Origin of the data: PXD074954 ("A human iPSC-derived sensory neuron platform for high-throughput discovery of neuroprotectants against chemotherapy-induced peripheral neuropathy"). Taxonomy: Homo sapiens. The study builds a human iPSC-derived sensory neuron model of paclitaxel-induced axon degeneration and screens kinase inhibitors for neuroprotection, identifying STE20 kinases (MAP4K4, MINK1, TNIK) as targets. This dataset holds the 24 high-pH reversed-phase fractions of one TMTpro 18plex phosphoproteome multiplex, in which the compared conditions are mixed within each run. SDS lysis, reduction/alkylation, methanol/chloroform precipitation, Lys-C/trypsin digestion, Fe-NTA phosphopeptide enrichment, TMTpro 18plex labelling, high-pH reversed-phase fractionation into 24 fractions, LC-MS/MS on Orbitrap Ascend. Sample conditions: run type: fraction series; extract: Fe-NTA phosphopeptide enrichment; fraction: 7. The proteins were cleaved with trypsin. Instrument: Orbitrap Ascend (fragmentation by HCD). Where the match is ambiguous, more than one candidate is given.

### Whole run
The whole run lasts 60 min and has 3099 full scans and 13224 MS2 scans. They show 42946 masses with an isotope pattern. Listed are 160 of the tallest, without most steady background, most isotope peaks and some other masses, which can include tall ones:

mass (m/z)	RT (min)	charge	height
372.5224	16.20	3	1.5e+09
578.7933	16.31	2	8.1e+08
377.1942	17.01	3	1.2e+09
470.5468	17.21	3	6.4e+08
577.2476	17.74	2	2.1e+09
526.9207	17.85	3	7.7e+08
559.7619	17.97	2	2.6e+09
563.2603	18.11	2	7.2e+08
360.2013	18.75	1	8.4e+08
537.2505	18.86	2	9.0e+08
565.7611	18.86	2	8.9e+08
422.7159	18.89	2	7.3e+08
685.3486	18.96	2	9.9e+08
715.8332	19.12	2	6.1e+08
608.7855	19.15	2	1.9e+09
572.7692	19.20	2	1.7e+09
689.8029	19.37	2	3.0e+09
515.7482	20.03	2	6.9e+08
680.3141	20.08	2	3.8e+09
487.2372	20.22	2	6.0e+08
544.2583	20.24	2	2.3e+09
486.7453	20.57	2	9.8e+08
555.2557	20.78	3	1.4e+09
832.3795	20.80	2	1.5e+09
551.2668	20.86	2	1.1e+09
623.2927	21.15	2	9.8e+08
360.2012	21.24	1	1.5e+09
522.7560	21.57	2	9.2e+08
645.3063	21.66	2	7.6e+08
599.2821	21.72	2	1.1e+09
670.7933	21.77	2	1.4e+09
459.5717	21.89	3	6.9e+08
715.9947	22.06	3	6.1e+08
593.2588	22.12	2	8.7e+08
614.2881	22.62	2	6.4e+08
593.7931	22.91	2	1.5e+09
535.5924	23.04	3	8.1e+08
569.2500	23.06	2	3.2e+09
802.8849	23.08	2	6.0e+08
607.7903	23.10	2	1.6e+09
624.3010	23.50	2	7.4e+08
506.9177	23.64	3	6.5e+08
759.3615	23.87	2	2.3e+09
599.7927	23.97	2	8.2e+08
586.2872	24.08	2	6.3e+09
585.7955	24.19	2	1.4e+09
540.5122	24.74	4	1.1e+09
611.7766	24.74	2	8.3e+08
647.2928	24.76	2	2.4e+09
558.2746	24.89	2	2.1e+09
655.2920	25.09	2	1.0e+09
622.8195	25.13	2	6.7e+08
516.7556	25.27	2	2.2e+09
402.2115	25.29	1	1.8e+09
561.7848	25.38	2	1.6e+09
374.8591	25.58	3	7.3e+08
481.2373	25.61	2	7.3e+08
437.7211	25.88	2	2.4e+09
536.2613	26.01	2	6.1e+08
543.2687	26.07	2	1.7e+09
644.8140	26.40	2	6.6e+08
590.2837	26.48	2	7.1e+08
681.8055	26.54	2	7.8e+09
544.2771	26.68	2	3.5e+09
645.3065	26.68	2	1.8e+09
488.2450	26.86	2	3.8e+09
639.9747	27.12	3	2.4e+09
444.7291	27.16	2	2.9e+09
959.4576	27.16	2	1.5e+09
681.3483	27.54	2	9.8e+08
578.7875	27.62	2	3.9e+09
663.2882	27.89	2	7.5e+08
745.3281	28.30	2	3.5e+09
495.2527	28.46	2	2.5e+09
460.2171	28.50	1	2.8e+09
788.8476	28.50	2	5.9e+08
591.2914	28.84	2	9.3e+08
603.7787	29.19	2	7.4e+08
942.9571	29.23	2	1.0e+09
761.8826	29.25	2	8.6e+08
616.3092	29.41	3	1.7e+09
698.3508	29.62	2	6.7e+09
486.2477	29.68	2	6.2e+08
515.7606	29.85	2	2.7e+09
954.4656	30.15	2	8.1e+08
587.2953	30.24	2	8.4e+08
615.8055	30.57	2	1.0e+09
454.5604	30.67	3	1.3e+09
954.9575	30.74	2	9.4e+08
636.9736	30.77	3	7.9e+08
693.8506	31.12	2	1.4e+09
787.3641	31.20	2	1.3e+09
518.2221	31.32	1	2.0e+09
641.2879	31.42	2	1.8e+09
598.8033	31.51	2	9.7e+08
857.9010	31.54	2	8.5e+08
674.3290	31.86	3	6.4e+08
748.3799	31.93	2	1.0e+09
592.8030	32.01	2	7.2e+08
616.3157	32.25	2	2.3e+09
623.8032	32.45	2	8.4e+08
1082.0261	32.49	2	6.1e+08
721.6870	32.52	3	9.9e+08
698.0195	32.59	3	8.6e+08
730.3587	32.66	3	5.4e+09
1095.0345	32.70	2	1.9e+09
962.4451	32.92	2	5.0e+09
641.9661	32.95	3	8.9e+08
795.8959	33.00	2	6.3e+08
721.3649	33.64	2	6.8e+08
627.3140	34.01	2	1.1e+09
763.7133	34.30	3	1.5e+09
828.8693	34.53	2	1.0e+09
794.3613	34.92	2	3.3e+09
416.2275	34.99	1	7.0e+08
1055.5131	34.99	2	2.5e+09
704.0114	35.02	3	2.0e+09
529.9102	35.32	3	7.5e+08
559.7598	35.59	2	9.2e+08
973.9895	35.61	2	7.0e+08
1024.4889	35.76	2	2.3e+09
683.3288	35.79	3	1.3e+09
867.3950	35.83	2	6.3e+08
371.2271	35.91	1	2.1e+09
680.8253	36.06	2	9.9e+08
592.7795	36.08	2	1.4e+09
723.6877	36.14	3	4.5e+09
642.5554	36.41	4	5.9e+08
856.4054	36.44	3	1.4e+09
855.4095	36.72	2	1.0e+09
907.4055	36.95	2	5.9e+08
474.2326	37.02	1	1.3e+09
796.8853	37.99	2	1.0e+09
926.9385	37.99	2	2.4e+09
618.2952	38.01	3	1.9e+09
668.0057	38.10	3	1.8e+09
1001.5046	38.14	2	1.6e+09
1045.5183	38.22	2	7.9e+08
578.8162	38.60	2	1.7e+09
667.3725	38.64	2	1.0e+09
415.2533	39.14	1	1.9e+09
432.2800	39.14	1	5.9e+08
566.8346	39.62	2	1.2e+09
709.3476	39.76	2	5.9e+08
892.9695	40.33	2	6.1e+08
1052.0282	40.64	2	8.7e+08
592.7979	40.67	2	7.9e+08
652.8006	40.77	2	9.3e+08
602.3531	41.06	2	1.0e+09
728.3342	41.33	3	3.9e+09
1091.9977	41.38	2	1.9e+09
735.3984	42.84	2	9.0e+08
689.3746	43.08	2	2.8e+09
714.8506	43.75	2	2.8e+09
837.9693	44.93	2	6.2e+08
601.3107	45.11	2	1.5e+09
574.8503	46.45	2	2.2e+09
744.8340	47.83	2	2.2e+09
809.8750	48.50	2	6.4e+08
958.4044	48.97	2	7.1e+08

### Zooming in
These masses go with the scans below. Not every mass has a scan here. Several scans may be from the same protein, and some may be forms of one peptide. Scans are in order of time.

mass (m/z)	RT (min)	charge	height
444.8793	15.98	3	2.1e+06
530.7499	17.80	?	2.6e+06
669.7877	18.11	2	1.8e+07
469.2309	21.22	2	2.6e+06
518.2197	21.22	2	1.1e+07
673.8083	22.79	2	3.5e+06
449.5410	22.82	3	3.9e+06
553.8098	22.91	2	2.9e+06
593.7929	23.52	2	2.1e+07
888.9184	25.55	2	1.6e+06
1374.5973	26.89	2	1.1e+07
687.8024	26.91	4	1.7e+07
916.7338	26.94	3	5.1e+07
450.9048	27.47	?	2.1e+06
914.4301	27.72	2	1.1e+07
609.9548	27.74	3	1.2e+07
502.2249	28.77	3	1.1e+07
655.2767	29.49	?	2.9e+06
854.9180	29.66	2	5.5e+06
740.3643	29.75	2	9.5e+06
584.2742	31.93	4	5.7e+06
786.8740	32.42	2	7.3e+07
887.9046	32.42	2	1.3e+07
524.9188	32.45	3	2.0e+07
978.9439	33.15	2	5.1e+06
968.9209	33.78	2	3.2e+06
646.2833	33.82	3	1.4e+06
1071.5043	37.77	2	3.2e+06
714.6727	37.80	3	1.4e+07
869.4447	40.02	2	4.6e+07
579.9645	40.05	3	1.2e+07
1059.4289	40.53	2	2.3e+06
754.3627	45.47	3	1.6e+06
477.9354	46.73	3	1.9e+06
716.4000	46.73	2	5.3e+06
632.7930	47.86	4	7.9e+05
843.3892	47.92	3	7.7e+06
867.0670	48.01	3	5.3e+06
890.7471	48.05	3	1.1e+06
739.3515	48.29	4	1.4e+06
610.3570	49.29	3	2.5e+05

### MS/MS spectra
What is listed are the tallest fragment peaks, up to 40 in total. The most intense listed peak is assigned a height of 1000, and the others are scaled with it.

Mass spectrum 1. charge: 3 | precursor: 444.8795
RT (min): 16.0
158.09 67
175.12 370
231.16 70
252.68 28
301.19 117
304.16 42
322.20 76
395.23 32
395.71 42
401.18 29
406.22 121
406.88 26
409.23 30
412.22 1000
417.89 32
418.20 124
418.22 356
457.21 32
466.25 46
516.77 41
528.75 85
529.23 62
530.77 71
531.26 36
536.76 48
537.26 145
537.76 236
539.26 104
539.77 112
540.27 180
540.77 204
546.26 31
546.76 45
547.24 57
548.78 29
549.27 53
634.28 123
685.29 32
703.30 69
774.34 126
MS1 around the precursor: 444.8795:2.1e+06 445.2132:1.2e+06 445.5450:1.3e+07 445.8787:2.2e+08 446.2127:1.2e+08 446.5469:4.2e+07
Assignment: (tmtpro)-RAS(ph)SENER
Match confidence: near certain, 98%
Protein: UV radiation resistance-associated gene protein (UVRAG, Q9P2Y5)
Peak labels:
  175.12 y1
  304.16 y2
  418.20 y3
  547.24 y4
  634.28 y5
  231.16 b1++
  158.09 y1-NH3
  401.18 y3-NH3
  529.23 y4-H2O
  703.30 y6-H3PO4
  774.34 y7-H3PO4
  301.19 b3-H3PO4++
  409.23 b5-H3PO4++
  466.25 b6-H3PO4++
  530.77 b7-H3PO4++
  412.22 precursor-H3PO4+++

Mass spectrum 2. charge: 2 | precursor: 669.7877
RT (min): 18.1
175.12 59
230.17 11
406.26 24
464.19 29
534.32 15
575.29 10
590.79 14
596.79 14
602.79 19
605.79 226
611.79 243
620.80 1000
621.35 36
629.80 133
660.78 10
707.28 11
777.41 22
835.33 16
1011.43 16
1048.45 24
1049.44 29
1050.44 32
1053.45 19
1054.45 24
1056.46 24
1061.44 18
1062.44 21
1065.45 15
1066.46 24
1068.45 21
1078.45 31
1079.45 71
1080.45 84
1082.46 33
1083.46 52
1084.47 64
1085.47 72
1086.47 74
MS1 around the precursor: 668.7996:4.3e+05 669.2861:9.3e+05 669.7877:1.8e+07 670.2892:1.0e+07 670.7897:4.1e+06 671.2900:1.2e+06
Assignment: (tmtpro)-TQSSS(ph)C(cam)ER
Match confidence: toss-up, 55%
Other contenders: (tmtpro)-TQSS(ph)SC(cam)ER, toss-up, 45%
The doubt is over which residue is modified.
Protein: Peripheral plasma membrane protein CASK (CASK, O14936)
Peak labels (first sequence):
  175.12 y1
  464.19 y3
  406.26 b1
  534.32 b2
  621.35 b3
  707.28 y6-H3PO4
  835.33 y7-H3PO4
  777.41 b5-H3PO4
  620.80 precursor-H3PO4++
  660.78 precursor-H2O++

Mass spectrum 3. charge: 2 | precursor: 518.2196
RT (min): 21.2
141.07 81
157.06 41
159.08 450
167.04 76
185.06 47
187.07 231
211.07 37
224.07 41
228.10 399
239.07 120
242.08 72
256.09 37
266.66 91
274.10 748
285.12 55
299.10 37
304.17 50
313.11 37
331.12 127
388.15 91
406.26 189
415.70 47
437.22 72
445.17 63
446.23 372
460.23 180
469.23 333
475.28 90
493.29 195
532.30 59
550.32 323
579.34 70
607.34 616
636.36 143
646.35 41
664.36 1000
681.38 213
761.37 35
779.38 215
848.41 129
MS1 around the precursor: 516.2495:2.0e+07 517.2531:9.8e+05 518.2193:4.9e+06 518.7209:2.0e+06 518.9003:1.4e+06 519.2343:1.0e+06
Assignment: (tmtpro)-TSGGGDS(ph)A
Match confidence: near certain, 99%
Protein: Receptor expression-enhancing protein 2 (REEP2, Q9BRK0)
Peak labels:
  406.26 b1
  493.29 b2
  550.32 b3
  607.34 b4
  664.36 b5
  779.38 b6
  159.08 y2-H3PO4
  274.10 y3-H3PO4
  331.12 y4-H3PO4
  388.15 y5-H3PO4
  445.17 y6-H3PO4
  475.28 b2-H2O
  532.30 b3-H2O
  646.35 b5-H2O
  761.37 b6-H2O
  848.41 b7-H3PO4
  579.34 a4
  636.36 a5
  469.23 precursor-H3PO4++

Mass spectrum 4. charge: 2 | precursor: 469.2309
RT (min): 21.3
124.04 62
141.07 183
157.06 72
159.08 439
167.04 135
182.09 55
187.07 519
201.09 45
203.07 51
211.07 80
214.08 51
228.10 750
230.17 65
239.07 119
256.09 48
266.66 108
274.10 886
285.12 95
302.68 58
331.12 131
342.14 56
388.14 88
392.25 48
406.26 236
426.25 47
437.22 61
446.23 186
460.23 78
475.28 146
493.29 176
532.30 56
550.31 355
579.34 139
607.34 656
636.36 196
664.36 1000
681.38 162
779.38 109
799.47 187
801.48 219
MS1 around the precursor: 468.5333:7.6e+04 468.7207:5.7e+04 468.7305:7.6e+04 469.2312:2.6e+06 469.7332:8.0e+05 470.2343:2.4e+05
Compared with scan 3, the neutral mass is about 97.98 Da lighter. The peaks in common include scan 3's b1, b2, b3, b4, b5 and b6.
Assignment: (tmtpro)-TSGGGDS(-h2o)A
Match confidence: very likely, 90%
Protein: Receptor expression-enhancing protein 2 (REEP2, Q9BRK0)
Peak labels:
  159.08 y2
  274.10 y3
  331.12 y4
  388.14 y5
  406.26 b1
  493.29 b2
  550.31 b3
  607.34 b4
  664.36 b5
  779.38 b6
  141.07 y2-H2O
  256.09 y3-H2O
  475.28 b2-H2O
  532.30 b3-H2O
  579.34 a4
  636.36 a5
  460.23 precursor-H2O++

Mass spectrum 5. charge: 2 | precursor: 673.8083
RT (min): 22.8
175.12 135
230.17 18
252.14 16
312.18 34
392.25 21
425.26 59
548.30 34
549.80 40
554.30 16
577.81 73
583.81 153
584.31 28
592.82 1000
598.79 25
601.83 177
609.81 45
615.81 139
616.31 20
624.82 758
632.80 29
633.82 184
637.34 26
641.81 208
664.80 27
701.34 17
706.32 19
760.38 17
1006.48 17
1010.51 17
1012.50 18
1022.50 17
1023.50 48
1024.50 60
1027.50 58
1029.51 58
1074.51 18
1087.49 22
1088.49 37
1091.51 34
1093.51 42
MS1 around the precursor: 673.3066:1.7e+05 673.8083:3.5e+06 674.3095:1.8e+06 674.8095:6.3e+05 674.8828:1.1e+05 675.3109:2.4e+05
Assignment: (tmtpro)-SS(ph)SM(ox)ELHR
Match confidence: toss-up, 50%
Other contenders: (tmtpro)-SSS(ph)M(ox)ELHR, toss-up, 40%; (tmtpro)-S(ph)SSM(ox)ELHR, long shot, 5%
The doubt is over which residue is modified.
Protein: DENN domain-containing protein 4C (DENND4C, Q5VZ89)
Peak labels (first sequence):
  175.12 y1
  312.18 y2
  425.26 y3
  554.30 y4
  701.34 y5
  392.25 b1
  637.34 y5-CH4SO
  548.30 b3-H3PO4
  1074.51 b7-H3PO4
  624.82 precursor-H3PO4++
  641.81 precursor-CH4SO++
  664.80 precursor-H2O++

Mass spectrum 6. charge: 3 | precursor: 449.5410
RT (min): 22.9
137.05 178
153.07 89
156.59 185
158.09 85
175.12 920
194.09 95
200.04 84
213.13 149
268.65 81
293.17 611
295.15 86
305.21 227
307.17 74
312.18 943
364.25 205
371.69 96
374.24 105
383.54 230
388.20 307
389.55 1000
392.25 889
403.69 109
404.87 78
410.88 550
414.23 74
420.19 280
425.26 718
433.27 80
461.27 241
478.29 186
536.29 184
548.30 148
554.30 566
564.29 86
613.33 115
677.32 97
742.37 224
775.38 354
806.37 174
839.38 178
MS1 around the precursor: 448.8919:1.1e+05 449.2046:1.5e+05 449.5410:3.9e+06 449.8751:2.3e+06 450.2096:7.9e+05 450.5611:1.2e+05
Assignment: (tmtpro)-SS(ph)SM(ox)ELHR
Match confidence: toss-up, 60%
Other contenders: (tmtpro)-SSS(ph)M(ox)ELHR, long shot, 35%
The doubt is over which residue is modified.
Protein: DENN domain-containing protein 4C (DENND4C, Q5VZ89)
Peak labels (first sequence):
  175.12 y1
  312.18 y2
  156.59 y2++
  425.26 y3
  213.13 y3++
  554.30 y4
  392.25 b1
  158.09 y1-NH3
  295.15 y2-NH3
  536.29 y4-H2O
  268.65 y4-H2O++
  461.27 b2-H3PO4
  548.30 b3-H3PO4
  364.25 a1
  305.21 cleaved tag

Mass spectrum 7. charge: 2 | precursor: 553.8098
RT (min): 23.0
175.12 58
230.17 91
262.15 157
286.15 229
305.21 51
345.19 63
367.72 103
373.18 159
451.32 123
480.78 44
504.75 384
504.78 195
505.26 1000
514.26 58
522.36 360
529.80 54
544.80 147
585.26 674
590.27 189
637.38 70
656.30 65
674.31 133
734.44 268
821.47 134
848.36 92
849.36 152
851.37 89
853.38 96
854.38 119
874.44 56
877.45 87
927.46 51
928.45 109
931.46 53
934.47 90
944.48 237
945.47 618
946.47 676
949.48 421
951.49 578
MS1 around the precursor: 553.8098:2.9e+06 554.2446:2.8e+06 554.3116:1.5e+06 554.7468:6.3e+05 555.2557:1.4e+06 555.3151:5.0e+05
Assignment: (ac)-SRSPDAK(tmtpro)
Match confidence: near certain, 99%
Protein: CCR4-NOT transcription complex subunit 4 (CNOT4, O95628)
Peak labels:
  451.32 y1
  522.36 y2
  637.38 y3
  734.44 y4
  367.72 y4++
  821.47 y5
  286.15 b2
  373.18 b3
  585.26 b5
  656.30 b6
  480.78 y6-NH3++
  345.19 a3
  544.80 precursor-H2O++
  305.21 cleaved tag

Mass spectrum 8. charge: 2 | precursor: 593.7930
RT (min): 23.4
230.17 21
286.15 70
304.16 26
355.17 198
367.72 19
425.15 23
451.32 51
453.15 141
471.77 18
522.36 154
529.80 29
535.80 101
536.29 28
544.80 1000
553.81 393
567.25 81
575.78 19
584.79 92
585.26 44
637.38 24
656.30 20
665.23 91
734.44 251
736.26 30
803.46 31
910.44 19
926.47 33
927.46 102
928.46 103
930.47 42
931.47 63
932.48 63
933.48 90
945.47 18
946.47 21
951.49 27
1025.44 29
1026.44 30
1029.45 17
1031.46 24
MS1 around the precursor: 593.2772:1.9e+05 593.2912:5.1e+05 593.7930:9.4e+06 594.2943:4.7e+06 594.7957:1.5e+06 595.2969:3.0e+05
Compared with scan 7, this peptide measures about 79.97 Da heavier. Recurring here: that scan's b2, y1, y2, y3, y4 and y4++. Moved by the same mass: that scan's b3 to 453.15, b5 to 665.23, b6 to 736.26.
Assignment: (ac)-SRS(ph)PDAK(tmtpro)
Match confidence: near certain, 98%
Protein: CCR4-NOT transcription complex subunit 4 (CNOT4, O95628)
Peak labels:
  451.32 y1
  522.36 y2
  637.38 y3
  734.44 y4
  367.72 y4++
  286.15 b2
  453.15 b3
  665.23 b5
  736.26 b6
  803.46 y5-H3PO4
  355.17 b3-H3PO4
  567.25 b5-H3PO4
  425.15 a3
  544.80 precursor-H3PO4++
  584.79 precursor-H2O++

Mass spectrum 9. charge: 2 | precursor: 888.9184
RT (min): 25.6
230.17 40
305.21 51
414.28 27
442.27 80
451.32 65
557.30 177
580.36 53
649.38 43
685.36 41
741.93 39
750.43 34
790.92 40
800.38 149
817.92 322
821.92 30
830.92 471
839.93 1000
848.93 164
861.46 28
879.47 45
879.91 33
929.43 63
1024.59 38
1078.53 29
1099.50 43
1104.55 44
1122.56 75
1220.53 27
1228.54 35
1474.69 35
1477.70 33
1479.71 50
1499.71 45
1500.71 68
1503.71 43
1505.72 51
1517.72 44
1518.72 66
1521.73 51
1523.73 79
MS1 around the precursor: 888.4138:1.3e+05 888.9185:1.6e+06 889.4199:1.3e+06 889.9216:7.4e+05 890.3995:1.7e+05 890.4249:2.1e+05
Assignment: (tmtpro)-HDGADETS(ph)EK(tmtpro)
Match confidence: very likely, 95%
Protein: Isoform 2 of Protein SET (SET, Q01105-2)
Peak labels:
  451.32 y1
  580.36 y2
  1220.53 y8
  442.27 b1
  557.30 b2
  685.36 b4
  800.38 b5
  929.43 b6
  649.38 y3-H3PO4
  750.43 y4-H3PO4
  879.47 y5-H3PO4
  1122.56 y8-H3PO4
  1099.50 b8-H3PO4
  1228.54 b9-H3PO4
  414.28 a1
  839.93 precursor-H3PO4++
  879.91 precursor-H2O++
  305.21 cleaved tag

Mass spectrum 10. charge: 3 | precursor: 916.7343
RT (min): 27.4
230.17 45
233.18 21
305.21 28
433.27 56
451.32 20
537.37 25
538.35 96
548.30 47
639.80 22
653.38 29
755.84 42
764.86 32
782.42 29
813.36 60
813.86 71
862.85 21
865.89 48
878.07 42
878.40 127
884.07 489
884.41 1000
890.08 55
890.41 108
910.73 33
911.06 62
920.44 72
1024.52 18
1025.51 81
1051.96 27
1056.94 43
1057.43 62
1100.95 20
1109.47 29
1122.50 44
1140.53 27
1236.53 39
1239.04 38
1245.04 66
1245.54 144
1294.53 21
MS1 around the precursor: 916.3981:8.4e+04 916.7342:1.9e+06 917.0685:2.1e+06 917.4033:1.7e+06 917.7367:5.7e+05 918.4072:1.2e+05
Assignment: (tmtpro)-QNGSNDSDRYS(ph)DNEEDSK(tmtpro)
Match confidence: near certain, 99%
Protein: Lamina-associated polypeptide 2, isoforms beta/gamma (TMPO, P42167)
Peak labels:
  451.32 y1
  538.35 y2
  653.38 y3
  782.42 y4
  1025.51 y6
  1140.53 y7
  813.86 y10++
  433.27 b1
  920.44 b6
  1122.50 b8
  639.80 b9++
  764.86 y10-H3PO4++
  862.85 y11-NH3++
  865.89 y12-H3PO4++
  1109.47 y17-H3PO4++
  755.84 b11-H3PO4++
  813.36 b12-H3PO4++
  1056.94 b16-H3PO4++
  884.07 precursor-H3PO4+++
  910.73 precursor-H2O+++
  911.06 precursor-NH3+++
  305.21 cleaved tag
  884.41 precursor-H3PO4+++ 13C
  1057.43 b16-H3PO4++ 13C

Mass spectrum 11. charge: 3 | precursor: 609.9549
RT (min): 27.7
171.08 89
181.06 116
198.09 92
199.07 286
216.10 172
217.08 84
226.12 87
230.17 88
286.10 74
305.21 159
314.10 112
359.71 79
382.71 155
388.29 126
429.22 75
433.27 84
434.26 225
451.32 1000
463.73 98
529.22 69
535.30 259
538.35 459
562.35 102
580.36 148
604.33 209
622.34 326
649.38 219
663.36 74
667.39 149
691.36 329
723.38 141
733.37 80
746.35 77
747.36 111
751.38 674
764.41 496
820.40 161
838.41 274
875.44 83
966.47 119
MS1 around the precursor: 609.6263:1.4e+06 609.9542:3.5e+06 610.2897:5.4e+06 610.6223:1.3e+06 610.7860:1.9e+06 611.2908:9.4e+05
Assignment: (tmtpro)-ETSESQDS(ph)EK(tmtpro)
Match confidence: near certain, 99%
Protein: Small ribosomal subunit protein mS31 (MRPS31, Q92665)
Peak labels:
  451.32 y1
  580.36 y2
  747.36 y3
  434.26 b1
  535.30 b2
  622.34 b3
  751.38 b4
  838.41 b5
  966.47 b6
  562.35 y2-H2O
  649.38 y3-H3PO4
  764.41 y4-H3PO4
  382.71 y4-H3PO4++
  604.33 b3-H2O
  733.37 b4-H2O
  820.40 b5-H2O
  723.38 a4
  198.09 int SQ-H2O
  199.07 int SE-H2O
  216.10 int SQ
  217.08 int SE
  305.21 cleaved tag

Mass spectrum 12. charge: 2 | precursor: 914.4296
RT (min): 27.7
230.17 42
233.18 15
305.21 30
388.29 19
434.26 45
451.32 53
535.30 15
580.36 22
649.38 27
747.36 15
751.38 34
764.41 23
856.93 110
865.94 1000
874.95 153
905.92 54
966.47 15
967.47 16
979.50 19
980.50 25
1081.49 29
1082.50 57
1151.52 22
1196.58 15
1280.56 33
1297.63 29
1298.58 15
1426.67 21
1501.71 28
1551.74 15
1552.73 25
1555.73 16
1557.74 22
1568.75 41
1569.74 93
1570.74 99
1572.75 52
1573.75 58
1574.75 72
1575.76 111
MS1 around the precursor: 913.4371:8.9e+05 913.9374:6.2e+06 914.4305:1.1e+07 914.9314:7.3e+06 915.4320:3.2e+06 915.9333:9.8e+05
The same neutral mass as scan 11, in a different charge state and at about the same time. The peaks in common include scan 11's b1, b2, b4, b6, y1, y2 and y3.
Assignment: (tmtpro)-ETSESQDS(ph)EK(tmtpro)
Match confidence: very likely, 90%
Protein: Small ribosomal subunit protein mS31 (MRPS31, Q92665)
Peak labels:
  451.32 y1
  580.36 y2
  747.36 y3
  434.26 b1
  535.30 b2
  751.38 b4
  966.47 b6
  1081.49 b7
  649.38 y3-H3PO4
  764.41 y4-H3PO4
  979.50 y6-H3PO4
  305.21 cleaved tag
  967.47 b6 13C

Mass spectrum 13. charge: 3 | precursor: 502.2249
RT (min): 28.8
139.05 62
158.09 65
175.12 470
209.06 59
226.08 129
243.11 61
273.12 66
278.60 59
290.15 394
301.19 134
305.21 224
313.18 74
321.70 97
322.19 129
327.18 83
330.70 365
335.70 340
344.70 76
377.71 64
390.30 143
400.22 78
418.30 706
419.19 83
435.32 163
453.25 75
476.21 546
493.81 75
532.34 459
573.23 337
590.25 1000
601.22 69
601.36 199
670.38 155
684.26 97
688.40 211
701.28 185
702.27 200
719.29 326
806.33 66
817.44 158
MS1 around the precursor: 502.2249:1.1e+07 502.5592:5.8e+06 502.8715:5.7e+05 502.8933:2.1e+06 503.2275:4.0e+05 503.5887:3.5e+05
Assignment: (tmtpro)-LNS(ph)SENGEDR
Match confidence: very likely, 95%
Protein: Arginine/serine-rich coiled-coil protein 2 (RSRC2, Q7L4I2)
Peak labels:
  175.12 y1
  290.15 y2
  419.19 y3
  476.21 y4
  590.25 y5
  719.29 y6
  806.33 y7
  418.30 b1
  532.34 b2
  158.09 y1-NH3
  273.12 y2-NH3
  573.23 y5-NH3
  701.28 y6-H2O
  702.27 y6-NH3
  601.36 b3-H3PO4
  688.40 b4-H3PO4
  817.44 b5-H3PO4
  390.30 a1
  305.21 cleaved tag

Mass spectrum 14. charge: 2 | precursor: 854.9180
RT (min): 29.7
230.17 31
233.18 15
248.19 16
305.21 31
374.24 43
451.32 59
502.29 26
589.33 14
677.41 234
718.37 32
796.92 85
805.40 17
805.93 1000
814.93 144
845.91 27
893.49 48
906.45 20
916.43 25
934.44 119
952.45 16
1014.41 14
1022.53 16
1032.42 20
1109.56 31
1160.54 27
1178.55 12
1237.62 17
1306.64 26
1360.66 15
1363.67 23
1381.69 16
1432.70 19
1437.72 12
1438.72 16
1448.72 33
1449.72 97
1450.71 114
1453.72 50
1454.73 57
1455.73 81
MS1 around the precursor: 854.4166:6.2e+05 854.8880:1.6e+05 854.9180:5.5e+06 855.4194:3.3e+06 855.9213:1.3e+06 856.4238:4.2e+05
Assignment: (tmtpro)-S(ph)QSESEPEK(tmtpro)
Match confidence: near certain, 99%
Protein: Multiple PDZ domain protein (MPDZ, O75970)
Peak labels:
  451.32 y1
  677.41 y3
  893.49 y5
  1022.53 y6
  1109.56 y7
  1237.62 y8
  1032.42 b6
  502.29 b2-H3PO4
  589.33 b3-H3PO4
  718.37 b4-H3PO4
  805.40 b5-H3PO4
  934.44 b6-H3PO4
  1014.41 b6-H2O
  1160.54 b8-H3PO4
  805.93 precursor-H3PO4++
  845.91 precursor-H2O++
  305.21 cleaved tag

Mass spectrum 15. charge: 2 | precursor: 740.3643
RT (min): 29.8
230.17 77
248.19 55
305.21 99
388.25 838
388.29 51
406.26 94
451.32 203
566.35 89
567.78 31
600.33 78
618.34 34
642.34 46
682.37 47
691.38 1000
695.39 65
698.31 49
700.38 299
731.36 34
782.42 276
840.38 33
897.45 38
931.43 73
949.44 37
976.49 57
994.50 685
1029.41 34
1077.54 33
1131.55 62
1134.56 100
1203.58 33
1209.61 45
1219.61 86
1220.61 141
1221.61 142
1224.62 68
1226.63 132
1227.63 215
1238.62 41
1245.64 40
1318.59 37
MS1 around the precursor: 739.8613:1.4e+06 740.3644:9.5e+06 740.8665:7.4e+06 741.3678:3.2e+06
Assignment: (tmtpro)-T(ph)PDSEDK(tmtpro)
Match confidence: near certain, 99%
Protein: DENN domain-containing protein 4C (DENND4C, Q5VZ89)
Peak labels:
  451.32 y1
  566.35 y2
  695.39 y3
  782.42 y4
  897.45 y5
  994.50 y6
  698.31 b3
  1029.41 b6
  976.49 y6-H2O
  600.33 b3-H3PO4
  931.43 b6-H3PO4
  691.38 precursor-H3PO4++
  731.36 precursor-H2O++
  305.21 cleaved tag

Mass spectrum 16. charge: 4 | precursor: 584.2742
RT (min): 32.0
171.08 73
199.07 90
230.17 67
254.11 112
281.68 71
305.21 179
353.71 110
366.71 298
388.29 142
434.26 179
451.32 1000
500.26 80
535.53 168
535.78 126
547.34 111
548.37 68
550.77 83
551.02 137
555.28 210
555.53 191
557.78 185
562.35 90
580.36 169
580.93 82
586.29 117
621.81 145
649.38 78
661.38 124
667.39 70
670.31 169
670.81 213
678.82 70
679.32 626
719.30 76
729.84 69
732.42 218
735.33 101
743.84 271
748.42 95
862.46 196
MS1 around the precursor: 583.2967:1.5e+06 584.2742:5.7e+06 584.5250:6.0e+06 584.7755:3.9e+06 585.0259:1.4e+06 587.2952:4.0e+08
Assignment: (tmtpro)-ELNSNHDGADET(ph)SEK(tmtpro)
Match confidence: likely, 75%
Other contenders: (tmtpro)-ELNSNHDGADETS(ph)EK(tmtpro), long shot, 25%
The doubt is over which residue is modified.
Protein: Isoform 2 of Protein SET (SET, Q01105-2)
Peak labels (first sequence):
  451.32 y1
  580.36 y2
  667.39 y3
  434.26 b1
  547.34 b2
  661.38 b3
  748.42 b4
  862.46 b5
  500.26 b6++
  557.78 b7++
  586.29 b8++
  621.81 b9++
  679.32 b10++
  743.84 b11++
  562.35 y2-H2O
  281.68 y2-H2O++
  649.38 y3-H2O
  670.31 b10-H2O++
  670.81 b10-NH3++
  735.33 b11-NH3++
  305.21 cleaved tag

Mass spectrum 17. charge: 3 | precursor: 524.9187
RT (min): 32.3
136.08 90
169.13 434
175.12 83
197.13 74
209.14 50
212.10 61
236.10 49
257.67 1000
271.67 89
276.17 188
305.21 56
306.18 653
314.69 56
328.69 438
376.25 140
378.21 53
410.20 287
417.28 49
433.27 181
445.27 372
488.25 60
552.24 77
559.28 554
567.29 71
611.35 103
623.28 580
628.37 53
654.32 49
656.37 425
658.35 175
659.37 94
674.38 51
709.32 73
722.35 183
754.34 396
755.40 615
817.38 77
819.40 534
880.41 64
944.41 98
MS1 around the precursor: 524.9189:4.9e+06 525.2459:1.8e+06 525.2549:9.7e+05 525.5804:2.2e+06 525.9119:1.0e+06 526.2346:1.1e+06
Assignment: (tmtpro)-AS(ph)PNPVAM(ox)ETR
Match confidence: near certain, 99%
Protein: Histone deacetylase complex subunit SAP130 (SAP130, Q9H0E3)
Peak labels:
  175.12 y1
  276.17 y2
  552.24 y4
  623.28 y5
  722.35 y6
  819.40 y7
  410.20 y7++
  376.25 b1
  754.34 b4
  488.25 y4-CH4SO
  559.28 y5-CH4SO
  658.35 y6-CH4SO
  755.40 y7-CH4SO
  378.21 y7-CH4SO++
  445.27 b2-H3PO4
  656.37 b4-H3PO4
  305.21 cleaved tag

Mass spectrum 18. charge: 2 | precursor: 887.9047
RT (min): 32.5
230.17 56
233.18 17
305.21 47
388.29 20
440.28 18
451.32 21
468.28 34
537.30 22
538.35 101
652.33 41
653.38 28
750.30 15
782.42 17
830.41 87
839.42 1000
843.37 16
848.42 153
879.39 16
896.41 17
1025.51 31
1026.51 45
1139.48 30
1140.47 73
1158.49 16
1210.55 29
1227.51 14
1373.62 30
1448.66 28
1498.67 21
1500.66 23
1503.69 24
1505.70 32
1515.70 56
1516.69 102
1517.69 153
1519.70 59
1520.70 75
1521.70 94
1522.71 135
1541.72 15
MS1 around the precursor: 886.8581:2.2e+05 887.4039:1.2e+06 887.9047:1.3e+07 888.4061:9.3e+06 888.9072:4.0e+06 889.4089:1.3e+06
Against scan 10, this peptide measures about 973.39 Da lighter. The peaks in common include scan 10's y1, y2, y3, y4 and y6.
Assignment: (tmtpro)-YS(ph)DNEEDSK(tmtpro)
Match confidence: very likely, 90%
Protein: Lamina-associated polypeptide 2, isoforms beta/gamma (TMPO, P42167)
Peak labels:
  451.32 y1
  538.35 y2
  653.38 y3
  782.42 y4
  1025.51 y6
  468.28 b1
  750.30 b3
  537.30 b2-H3PO4
  652.33 b3-H3PO4
  1139.48 b7-H3PO4
  440.28 a1
  879.39 precursor-NH3++
  305.21 cleaved tag

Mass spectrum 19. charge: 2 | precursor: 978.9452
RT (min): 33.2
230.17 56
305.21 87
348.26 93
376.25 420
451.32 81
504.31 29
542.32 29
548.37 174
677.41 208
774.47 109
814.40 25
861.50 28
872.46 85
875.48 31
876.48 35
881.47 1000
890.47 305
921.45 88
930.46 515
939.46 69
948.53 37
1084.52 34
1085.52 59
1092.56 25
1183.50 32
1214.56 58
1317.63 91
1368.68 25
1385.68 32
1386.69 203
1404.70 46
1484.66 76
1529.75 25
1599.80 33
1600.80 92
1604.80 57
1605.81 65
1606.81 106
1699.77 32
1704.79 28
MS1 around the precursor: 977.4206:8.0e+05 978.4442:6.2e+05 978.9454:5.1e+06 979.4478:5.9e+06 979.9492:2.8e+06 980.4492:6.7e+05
Assignment: (tmtpro)-APS(ph)QSES(ph)EPEK(tmtpro)
Match confidence: likely, 65%
Other contenders: (tmtpro)-APSQS(ph)ES(ph)EPEK(tmtpro), long shot, 15%; (tmtpro)-APS(ph)QS(ph)ESEPEK(tmtpro), long shot, 15%
The doubt is over which residue is modified.
Protein: Multiple PDZ domain protein (MPDZ, O75970)
Peak labels (first sequence):
  451.32 y1
  677.41 y3
  376.25 b1
  875.48 y5-H3PO4
  542.32 b3-H3PO4
  348.26 a1
  305.21 cleaved tag

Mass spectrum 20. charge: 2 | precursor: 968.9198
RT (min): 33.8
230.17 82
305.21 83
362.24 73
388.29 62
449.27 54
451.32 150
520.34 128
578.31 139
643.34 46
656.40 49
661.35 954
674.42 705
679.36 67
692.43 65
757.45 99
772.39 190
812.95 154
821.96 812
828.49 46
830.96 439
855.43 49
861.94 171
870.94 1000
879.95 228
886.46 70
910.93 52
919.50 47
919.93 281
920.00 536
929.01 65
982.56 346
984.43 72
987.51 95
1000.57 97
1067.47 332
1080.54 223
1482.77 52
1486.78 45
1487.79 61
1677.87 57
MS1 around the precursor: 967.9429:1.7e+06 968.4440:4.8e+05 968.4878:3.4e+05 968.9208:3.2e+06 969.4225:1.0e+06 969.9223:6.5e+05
Assignment: (tmtpro)-GSET(ph)PGAT(ph)PGS(ph)K(tmtpro)
Match confidence: near certain, 98%
Protein: Splicing factor 3B subunit 1 (SF3B1, O75533)
Peak labels:
  451.32 y1
  772.39 y4
  362.24 b1
  449.27 b2
  578.31 b3
  984.43 b7
  520.34 y2-H3PO4
  674.42 y4-H3PO4
  855.43 y5-H3PO4
  1080.54 y8-H3PO4
  661.35 b4-H3PO4
  886.46 b7-H3PO4
  1067.47 b8-H3PO4
  919.93 precursor-H3PO4++
  305.21 cleaved tag

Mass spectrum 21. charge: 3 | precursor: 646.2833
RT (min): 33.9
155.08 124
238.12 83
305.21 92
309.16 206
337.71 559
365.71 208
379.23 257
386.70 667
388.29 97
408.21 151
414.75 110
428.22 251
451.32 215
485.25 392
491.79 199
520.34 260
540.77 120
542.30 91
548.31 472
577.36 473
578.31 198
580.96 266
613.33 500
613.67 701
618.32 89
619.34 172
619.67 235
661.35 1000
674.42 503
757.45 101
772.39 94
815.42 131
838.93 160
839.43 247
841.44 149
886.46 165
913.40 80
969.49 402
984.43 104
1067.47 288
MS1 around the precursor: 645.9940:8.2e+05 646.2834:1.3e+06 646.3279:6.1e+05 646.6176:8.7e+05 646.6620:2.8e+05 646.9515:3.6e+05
The same neutral mass as scan 20, at another charge and at about the same time. Shared peaks include that scan's b3, b7, y1 and y4.
Assignment: (tmtpro)-GSET(ph)PGAT(ph)PGS(ph)K(tmtpro)
Match confidence: near certain, 99%
Protein: Splicing factor 3B subunit 1 (SF3B1, O75533)
Peak labels:
  451.32 y1
  618.32 y2
  772.39 y4
  386.70 y4++
  578.31 b3
  913.40 b6
  984.43 b7
  520.34 y2-H3PO4
  577.36 y3-H3PO4
  674.42 y4-H3PO4
  337.71 y4-H3PO4++
  428.22 y5-H3PO4++
  540.77 y8-H3PO4++
  661.35 b4-H3PO4
  815.42 b6-H3PO4
  886.46 b7-H3PO4
  1067.47 b8-H3PO4
  155.08 int PG
  305.21 cleaved tag

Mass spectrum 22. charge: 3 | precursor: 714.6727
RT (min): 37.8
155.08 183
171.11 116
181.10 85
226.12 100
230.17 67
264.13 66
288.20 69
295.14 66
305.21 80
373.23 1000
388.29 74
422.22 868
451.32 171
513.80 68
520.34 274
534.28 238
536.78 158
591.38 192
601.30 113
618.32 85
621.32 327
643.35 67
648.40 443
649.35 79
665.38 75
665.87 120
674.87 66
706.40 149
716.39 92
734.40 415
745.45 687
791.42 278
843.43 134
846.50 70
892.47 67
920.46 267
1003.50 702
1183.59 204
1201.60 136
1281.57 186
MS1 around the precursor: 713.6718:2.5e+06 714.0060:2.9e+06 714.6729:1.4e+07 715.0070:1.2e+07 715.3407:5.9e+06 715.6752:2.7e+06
Assignment: (tmtpro)-GGDSIGET(ph)PTPGAS(ph)K(tmtpro)
Match confidence: near certain, 99%
Protein: Splicing factor 3B subunit 1 (SF3B1, O75533)
Peak labels:
  451.32 y1
  618.32 y2
  843.43 y5
  422.22 y5++
  534.28 b3
  621.32 b4
  734.40 b5
  791.42 b6
  920.46 b7
  520.34 y2-H3PO4
  591.38 y3-H3PO4
  648.40 y4-H3PO4
  745.45 y5-H3PO4
  373.23 y5-H3PO4++
  846.50 y6-H3PO4
  716.39 b5-H2O
  1003.50 b8-H3PO4
  1201.60 b10-H3PO4
  1281.57 b10-H2O
  706.40 a5
  892.47 a7
  155.08 int PG
  171.11 int IG
  226.12 int PGA
  305.21 cleaved tag

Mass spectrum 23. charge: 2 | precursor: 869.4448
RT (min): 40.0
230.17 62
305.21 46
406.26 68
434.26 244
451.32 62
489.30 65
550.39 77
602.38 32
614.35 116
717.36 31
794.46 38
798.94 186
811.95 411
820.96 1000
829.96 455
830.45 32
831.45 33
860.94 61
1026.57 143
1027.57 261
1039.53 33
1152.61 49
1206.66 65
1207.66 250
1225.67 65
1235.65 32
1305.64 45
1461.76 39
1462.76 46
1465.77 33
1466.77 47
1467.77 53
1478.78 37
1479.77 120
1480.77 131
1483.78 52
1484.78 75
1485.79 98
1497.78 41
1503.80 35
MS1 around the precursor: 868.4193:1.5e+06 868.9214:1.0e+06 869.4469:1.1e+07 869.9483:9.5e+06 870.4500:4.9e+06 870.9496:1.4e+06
Assignment: (tmtpro)-EPT(ph)PVLGSGAAAAGR
Match confidence: very likely, 85%
Protein: Lamina-associated polypeptide 2, isoforms beta/gamma (TMPO, P42167)
Peak labels:
  717.36 y9
  830.45 y10
  1026.57 y12
  434.26 b1
  1206.66 y14-H3PO4
  614.35 b3-H3PO4
  406.26 a1
  860.94 precursor-NH3++
  305.21 cleaved tag
  831.45 y10 13C

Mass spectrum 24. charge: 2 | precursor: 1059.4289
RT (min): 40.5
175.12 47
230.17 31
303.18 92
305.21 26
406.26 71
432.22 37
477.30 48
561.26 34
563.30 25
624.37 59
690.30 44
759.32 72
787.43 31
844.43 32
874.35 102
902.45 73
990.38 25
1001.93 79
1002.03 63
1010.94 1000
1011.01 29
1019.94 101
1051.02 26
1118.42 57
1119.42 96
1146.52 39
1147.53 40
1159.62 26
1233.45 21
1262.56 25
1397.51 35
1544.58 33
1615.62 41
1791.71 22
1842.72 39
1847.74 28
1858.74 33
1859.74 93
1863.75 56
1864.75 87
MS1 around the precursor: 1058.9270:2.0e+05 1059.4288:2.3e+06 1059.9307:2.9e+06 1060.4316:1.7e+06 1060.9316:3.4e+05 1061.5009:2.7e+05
Assignment: (tmtpro)-TAFYNEDDS(ph)EEEQR isolated at M+1
Match confidence: very likely, 85%
Protein: PH-interacting protein (PHIP, Q8WWQ0)
Peak labels:
  175.12 y1
  303.18 y2
  432.22 y3
  561.26 y4
  690.30 y5
  406.26 b1
  477.30 b2
  624.37 b3
  787.43 b4
  759.32 y6-H3PO4
  874.35 y7-H3PO4
  1118.42 y9-H3PO4
  305.21 cleaved tag
  1119.42 y9-H3PO4 13C

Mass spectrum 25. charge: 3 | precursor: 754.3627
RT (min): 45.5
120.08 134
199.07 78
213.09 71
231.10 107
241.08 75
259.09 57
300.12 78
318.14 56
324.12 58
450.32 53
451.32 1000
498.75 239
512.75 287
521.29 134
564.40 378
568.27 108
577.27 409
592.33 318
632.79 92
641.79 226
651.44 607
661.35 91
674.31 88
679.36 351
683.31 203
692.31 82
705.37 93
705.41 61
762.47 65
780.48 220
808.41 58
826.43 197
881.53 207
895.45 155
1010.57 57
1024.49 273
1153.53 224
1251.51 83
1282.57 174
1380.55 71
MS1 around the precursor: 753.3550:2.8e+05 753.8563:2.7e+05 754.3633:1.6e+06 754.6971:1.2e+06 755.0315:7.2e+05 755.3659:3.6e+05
Assignment: (tmtpro)-SEASFS(ph)EEETESLK(tmtpro)
Match confidence: near certain, 99%
Protein: Cullin-9 (CUL9, Q8IWT3)
Peak labels:
  451.32 y1
  564.40 y2
  651.44 y3
  780.48 y4
  881.53 y5
  1010.57 y6
  521.29 b2
  592.33 b3
  679.36 b4
  826.43 b5
  1251.51 b8
  1380.55 b9
  762.47 y4-H2O
  661.35 b4-H2O
  808.41 b5-H2O
  895.45 b6-H3PO4
  1024.49 b7-H3PO4
  1153.53 b8-H3PO4
  1282.57 b9-H3PO4
  213.09 int ET-H2O
  231.10 int ET
  241.08 int EE-H2O
  259.09 int EE
  120.08 immonium F

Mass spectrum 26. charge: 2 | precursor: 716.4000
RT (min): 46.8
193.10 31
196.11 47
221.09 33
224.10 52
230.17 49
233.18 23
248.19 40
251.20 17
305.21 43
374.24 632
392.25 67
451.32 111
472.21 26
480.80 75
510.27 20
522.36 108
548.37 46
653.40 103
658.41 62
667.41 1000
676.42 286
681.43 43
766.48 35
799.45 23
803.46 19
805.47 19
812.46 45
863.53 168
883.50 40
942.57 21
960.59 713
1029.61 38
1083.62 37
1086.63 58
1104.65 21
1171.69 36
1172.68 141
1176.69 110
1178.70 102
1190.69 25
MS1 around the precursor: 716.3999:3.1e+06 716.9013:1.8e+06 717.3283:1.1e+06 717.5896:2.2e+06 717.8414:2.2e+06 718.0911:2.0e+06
Assignment: (tmtpro)-S(ph)PPLMAK(tmtpro)
Match confidence: near certain, 99%
Protein: DENN domain-containing protein 4C (DENND4C, Q5VZ89)
Peak labels:
  451.32 y1
  522.36 y2
  653.40 y3
  766.48 y4
  863.53 y5
  960.59 y6
  480.80 y6++
  472.21 b1
  681.43 b4-H3PO4
  812.46 b5-H3PO4
  883.50 b6-H3PO4
  667.41 precursor-H3PO4++
  510.27 int PPLMA
  305.21 cleaved tag

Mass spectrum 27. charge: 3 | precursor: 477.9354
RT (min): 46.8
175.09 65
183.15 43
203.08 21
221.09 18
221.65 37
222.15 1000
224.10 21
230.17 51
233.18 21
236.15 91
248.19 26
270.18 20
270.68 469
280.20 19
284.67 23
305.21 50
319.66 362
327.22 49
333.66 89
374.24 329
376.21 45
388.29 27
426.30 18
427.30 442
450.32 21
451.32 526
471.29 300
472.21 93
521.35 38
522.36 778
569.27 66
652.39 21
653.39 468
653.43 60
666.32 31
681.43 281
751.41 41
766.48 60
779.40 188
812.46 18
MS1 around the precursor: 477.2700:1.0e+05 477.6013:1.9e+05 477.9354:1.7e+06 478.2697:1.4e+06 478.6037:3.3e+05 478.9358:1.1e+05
Same neutral mass as scan 26, in a different charge state and at about the same time. Recurring here: that scan's b1, y1, y2, y3 and y4.
Assignment: (tmtpro)-S(ph)PPLMAK(tmtpro)
Match confidence: near certain, 99%
Protein: DENN domain-containing protein 4C (DENND4C, Q5VZ89)
Peak labels:
  451.32 y1
  522.36 y2
  653.39 y3
  766.48 y4
  472.21 b1
  569.27 b2
  666.32 b3
  779.40 b4
  471.29 b2-H3PO4
  681.43 b4-H3PO4
  812.46 b5-H3PO4
  751.41 a4
  175.09 int MA-CO
  203.08 int MA
  305.21 cleaved tag

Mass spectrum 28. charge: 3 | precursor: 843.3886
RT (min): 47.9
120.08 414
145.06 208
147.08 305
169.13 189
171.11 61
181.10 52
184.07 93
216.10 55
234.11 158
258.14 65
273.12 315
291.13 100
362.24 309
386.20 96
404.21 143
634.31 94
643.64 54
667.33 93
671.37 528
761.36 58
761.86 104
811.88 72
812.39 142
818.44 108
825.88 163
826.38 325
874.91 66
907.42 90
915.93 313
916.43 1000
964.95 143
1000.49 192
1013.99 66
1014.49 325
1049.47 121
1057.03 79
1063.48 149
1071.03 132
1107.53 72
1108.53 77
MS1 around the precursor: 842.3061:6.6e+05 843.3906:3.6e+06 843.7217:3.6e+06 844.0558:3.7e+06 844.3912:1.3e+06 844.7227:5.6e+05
Assignment: (tmtpro)-GPPDFSSDEEREPT(ph)PVLGSGA
Match confidence: near certain, 99%
Protein: Lamina-associated polypeptide 2, isoforms beta/gamma (TMPO, P42167)
Peak labels:
  147.08 y2
  234.11 y3
  291.13 y4
  404.21 y5
  362.24 b1
  671.37 b4
  818.44 b5
  1107.53 b8
  761.36 b11++
  825.88 b12++
  216.10 y3-H2O
  273.12 y4-H2O
  386.20 y5-H2O
  915.93 b14-H3PO4++
  1013.99 b16-H3PO4++
  145.06 int GS
  171.11 int LG
  258.14 int LGS
  120.08 immonium F
  761.86 b11++ 13C
  1108.53 b8 13C

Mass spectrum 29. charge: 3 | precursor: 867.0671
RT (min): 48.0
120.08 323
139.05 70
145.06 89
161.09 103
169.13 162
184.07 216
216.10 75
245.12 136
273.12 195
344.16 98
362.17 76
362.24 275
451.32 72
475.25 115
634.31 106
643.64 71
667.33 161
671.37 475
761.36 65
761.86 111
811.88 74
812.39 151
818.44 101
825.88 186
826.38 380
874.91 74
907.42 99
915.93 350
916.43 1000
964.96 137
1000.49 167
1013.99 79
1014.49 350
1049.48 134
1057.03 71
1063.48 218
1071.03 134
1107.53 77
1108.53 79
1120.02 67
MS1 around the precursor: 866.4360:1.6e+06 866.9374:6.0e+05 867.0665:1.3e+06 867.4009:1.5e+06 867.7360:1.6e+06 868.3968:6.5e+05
Against scan 28, this peptide measures about 71.04 Da heavier. The peaks in common include scan 28's b1, b4, b5, b8, b11++ and b12++. Moved by the same mass: that scan's y4 to 362.17 (y5 here), y5 to 475.25 (y6 here).
Assignment: (tmtpro)-GPPDFSSDEEREPT(ph)PVLGSGAA
Match confidence: likely, 75%
Other contenders: (tmtpro)-GPPDFSSDEEREPTPVLGS(ph)GAA, long shot, 10%
The doubt is over which residue is modified.
Protein: Lamina-associated polypeptide 2, isoforms beta/gamma (TMPO, P42167)
Peak labels (first sequence):
  161.09 y2
  362.17 y5
  475.25 y6
  362.24 b1
  671.37 b4
  818.44 b5
  1107.53 b8
  761.36 b11++
  825.88 b12++
  344.16 y5-H2O
  915.93 b14-H3PO4++
  1013.99 b16-H3PO4++
  216.10 int SGA
  273.12 int GSGA
  120.08 immonium F
  761.86 b11++ 13C
  1108.53 b8 13C

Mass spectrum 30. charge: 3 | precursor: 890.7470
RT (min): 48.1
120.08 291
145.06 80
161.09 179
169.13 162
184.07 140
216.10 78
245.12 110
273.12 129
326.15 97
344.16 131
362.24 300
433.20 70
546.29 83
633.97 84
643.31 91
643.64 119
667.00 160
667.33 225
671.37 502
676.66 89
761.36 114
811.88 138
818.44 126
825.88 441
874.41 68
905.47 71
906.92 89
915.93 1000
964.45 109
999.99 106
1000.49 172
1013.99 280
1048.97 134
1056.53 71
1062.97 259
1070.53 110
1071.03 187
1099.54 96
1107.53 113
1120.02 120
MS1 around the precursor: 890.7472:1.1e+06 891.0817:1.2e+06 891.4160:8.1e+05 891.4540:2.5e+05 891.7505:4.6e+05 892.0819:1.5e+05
Compared with scan 28, the neutral mass is about 142.08 Da heavier. The peaks in common include scan 28's b1, b4, b5, b8, b11++ and b12++. Shifted by that mass: scan 28's y4 to 433.20 (y6 here), y5 to 546.29 (y7 here).
Assignment: (tmtpro)-GPPDFSSDEEREPT(ph)PVLGSGAAA
Match confidence: near certain, 99%
Protein: Lamina-associated polypeptide 2, isoforms beta/gamma (TMPO, P42167)
Peak labels:
  161.09 y2
  433.20 y6
  546.29 y7
  362.24 b1
  671.37 b4
  818.44 b5
  905.47 b6
  1107.53 b8
  761.36 b11++
  825.88 b12++
  874.41 b13++
  1062.97 b16++
  915.93 b14-H3PO4++
  964.45 b15-H3PO4++
  1013.99 b16-H3PO4++
  1070.53 b17-H3PO4++
  145.06 int GS
  216.10 int SGA
  273.12 int GSGA
  120.08 immonium F
  1071.03 b17-H3PO4++ 13C

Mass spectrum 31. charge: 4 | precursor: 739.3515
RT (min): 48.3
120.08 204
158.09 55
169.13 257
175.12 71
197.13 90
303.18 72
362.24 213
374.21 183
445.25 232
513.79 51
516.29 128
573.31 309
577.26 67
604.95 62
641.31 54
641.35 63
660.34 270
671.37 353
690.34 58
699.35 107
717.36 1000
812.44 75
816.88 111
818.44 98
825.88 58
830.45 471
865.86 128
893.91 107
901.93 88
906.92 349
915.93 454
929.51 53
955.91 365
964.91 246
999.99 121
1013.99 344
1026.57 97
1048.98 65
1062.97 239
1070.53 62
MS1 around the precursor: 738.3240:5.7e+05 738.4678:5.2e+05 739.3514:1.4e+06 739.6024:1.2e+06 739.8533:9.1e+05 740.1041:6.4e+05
Against scan 30, the neutral mass is about 284.16 Da heavier. The peaks in common include that scan's b1, b4, b5 and b16++. Moved by the same mass: that scan's y2 to 445.25 (y5 here), y6 to 717.36 (y9 here), y7 to 830.45 (y10 here).
Assignment: (tmtpro)-GPPDFS(ph)SDEEREPTPVLGSGAAAAGR
Match confidence: toss-up, 55%
Other contenders: (tmtpro)-GPPDFSS(ph)DEEREPTPVLGSGAAAAGR, toss-up, 40%
The doubt is over which residue is modified.
Protein: Lamina-associated polypeptide 2, isoforms beta/gamma (TMPO, P42167)
Peak labels (first sequence):
  175.12 y1
  303.18 y3
  374.21 y4
  445.25 y5
  516.29 y6
  573.31 y7
  660.34 y8
  717.36 y9
  830.45 y10
  929.51 y11
  1026.57 y12
  513.79 y12++
  362.24 b1
  671.37 b4
  818.44 b5
  865.86 b12++
  964.91 b14++
  1062.97 b16++
  158.09 y1-NH3
  699.35 y9-H2O
  812.44 y10-H2O
  816.88 b12-H3PO4++
  915.93 b14-H3PO4++
  955.91 b14-H2O++
  1013.99 b16-H3PO4++
  1070.53 b17-H3PO4++
  169.13 int PV-CO
  197.13 int PV
  120.08 immonium F

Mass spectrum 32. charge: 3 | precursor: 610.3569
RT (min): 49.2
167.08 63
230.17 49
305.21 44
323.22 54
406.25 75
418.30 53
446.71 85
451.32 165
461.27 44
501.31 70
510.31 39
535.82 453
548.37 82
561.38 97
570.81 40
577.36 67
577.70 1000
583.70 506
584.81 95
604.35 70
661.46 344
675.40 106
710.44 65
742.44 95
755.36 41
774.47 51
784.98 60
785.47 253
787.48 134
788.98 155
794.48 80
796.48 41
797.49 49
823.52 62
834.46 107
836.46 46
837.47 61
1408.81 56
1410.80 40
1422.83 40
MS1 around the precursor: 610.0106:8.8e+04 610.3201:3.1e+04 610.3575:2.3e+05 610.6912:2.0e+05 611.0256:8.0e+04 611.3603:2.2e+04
Assignment: (tmtpro)-LAGEVARS(ph)PLK(tmtpro)
Match confidence: near certain, 99%
Protein: Membrane protein MLC1 (MLC1, Q15049)
Peak labels:
  451.32 y1
  661.46 y3
  418.30 b1
  675.40 b4
  774.47 b5
  501.31 b7++
  584.81 b8++
  535.82 b8-H3PO4++
  577.70 precursor-H3PO4+++
  604.35 precursor-H2O+++
  305.21 cleaved tag

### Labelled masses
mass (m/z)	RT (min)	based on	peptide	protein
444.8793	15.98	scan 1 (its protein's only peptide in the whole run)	(tmtpro)-RAS(ph)SENER	UVRAG (rests on one peptide)
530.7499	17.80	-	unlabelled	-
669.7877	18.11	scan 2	(tmtpro)-TQSSS(ph)C(cam)ER (site uncertain)	CASK
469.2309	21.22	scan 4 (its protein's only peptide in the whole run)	(tmtpro)-TSGGGDS(-h2o)A	REEP2 (rests on one peptide)
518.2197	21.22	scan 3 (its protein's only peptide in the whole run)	(tmtpro)-TSGGGDS(ph)A	REEP2 (rests on one peptide)
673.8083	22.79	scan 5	(tmtpro)-SS(ph)SM(ox)ELHR (site uncertain)	DENND4C
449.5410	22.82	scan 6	(tmtpro)-SS(ph)SM(ox)ELHR (site uncertain)	DENND4C
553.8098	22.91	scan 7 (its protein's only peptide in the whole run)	(ac)-SRSPDAK(tmtpro)	CNOT4 (rests on one peptide)
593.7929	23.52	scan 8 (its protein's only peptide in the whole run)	(ac)-SRS(ph)PDAK(tmtpro)	CNOT4 (rests on one peptide)
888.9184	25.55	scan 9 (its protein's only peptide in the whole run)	(tmtpro)-HDGADETS(ph)EK(tmtpro)	SET (rests on one peptide)
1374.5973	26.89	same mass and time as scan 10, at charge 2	(tmtpro)-QNGSNDSDRYS(ph)DNEEDSK(tmtpro)	TMPO
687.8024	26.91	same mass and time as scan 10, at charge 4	(tmtpro)-QNGSNDSDRYS(ph)DNEEDSK(tmtpro)	TMPO
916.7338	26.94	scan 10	(tmtpro)-QNGSNDSDRYS(ph)DNEEDSK(tmtpro)	TMPO
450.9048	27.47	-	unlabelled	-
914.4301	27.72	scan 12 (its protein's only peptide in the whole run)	(tmtpro)-ETSESQDS(ph)EK(tmtpro)	MRPS31 (rests on one peptide)
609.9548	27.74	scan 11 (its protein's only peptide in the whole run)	(tmtpro)-ETSESQDS(ph)EK(tmtpro)	MRPS31 (rests on one peptide)
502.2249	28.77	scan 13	(tmtpro)-LNS(ph)SENGEDR	RSRC2
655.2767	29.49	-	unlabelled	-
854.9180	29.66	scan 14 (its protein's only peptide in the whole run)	(tmtpro)-S(ph)QSESEPEK(tmtpro)	MPDZ (rests on one peptide)
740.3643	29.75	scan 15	(tmtpro)-T(ph)PDSEDK(tmtpro)	DENND4C
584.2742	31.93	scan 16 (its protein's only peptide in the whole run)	(tmtpro)-ELNSNHDGADET(ph)SEK(tmtpro) (site uncertain)	SET (rests on one peptide)
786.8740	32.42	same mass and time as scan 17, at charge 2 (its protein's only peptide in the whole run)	(tmtpro)-AS(ph)PNPVAM(ox)ETR	SAP130 (rests on one peptide)
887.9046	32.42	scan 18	(tmtpro)-YS(ph)DNEEDSK(tmtpro)	TMPO
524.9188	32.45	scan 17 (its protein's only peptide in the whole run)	(tmtpro)-AS(ph)PNPVAM(ox)ETR	SAP130 (rests on one peptide)
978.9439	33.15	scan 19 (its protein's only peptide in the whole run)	(tmtpro)-APS(ph)QSES(ph)EPEK(tmtpro) (site uncertain)	MPDZ (rests on one peptide)
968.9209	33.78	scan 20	(tmtpro)-GSET(ph)PGAT(ph)PGS(ph)K(tmtpro)	SF3B1
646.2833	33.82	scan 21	(tmtpro)-GSET(ph)PGAT(ph)PGS(ph)K(tmtpro)	SF3B1
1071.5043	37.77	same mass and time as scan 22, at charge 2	(tmtpro)-GGDSIGET(ph)PTPGAS(ph)K(tmtpro)	SF3B1
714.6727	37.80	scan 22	(tmtpro)-GGDSIGET(ph)PTPGAS(ph)K(tmtpro)	SF3B1
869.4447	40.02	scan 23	(tmtpro)-EPT(ph)PVLGSGAAAAGR	TMPO
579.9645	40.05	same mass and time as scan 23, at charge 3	(tmtpro)-EPT(ph)PVLGSGAAAAGR	TMPO
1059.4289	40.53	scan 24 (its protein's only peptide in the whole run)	(tmtpro)-TAFYNEDDS(ph)EEEQR isolated at M+1	PHIP (rests on one peptide)
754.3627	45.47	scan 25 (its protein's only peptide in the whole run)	(tmtpro)-SEASFS(ph)EEETESLK(tmtpro)	CUL9 (rests on one peptide)
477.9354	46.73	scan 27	(tmtpro)-S(ph)PPLMAK(tmtpro)	DENND4C
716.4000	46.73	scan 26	(tmtpro)-S(ph)PPLMAK(tmtpro)	DENND4C
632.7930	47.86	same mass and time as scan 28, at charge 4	(tmtpro)-GPPDFSSDEEREPT(ph)PVLGSGA	TMPO
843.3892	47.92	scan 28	(tmtpro)-GPPDFSSDEEREPT(ph)PVLGSGA	TMPO
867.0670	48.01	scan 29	(tmtpro)-GPPDFSSDEEREPT(ph)PVLGSGAA (site uncertain)	TMPO
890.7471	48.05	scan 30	(tmtpro)-GPPDFSSDEEREPT(ph)PVLGSGAAA	TMPO
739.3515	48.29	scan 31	(tmtpro)-GPPDFS(ph)SDEEREPTPVLGSGAAAAGR (site uncertain)	TMPO
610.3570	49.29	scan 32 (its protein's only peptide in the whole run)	(tmtpro)-LAGEVARS(ph)PLK(tmtpro)	MLC1 (rests on one peptide)

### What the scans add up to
- Scans 5, 6, 15, 26 and 27: 3 peptides of DENN domain-containing protein 4C (DENND4C, Q5VZ89). These scans cover residues 741-747, 1216-1222 and 1250-1257 of its 1909 residues.
- Scans 9 and 16: 2 peptides of Isoform 2 of Protein SET (SET, Q01105-2). These scans cover residues 12-26 of its 277 residues.
- Scans 10, 18, 23, 28, 29, 30 and 31: 7 peptides of Lamina-associated polypeptide 2, isoforms beta/gamma (TMPO, P42167). These scans cover residues 61-86 and 174-191 of its 454 residues.
- Scans 14 and 19: 2 peptides of Multiple PDZ domain protein (MPDZ, O75970). These scans cover residues 1281-1291 of its 2070 residues.
- Scans 20, 21 and 22: 2 peptides of Splicing factor 3B subunit 1 (SF3B1, O75533). These scans cover residues 241-252 and 319-333 of its 1304 residues.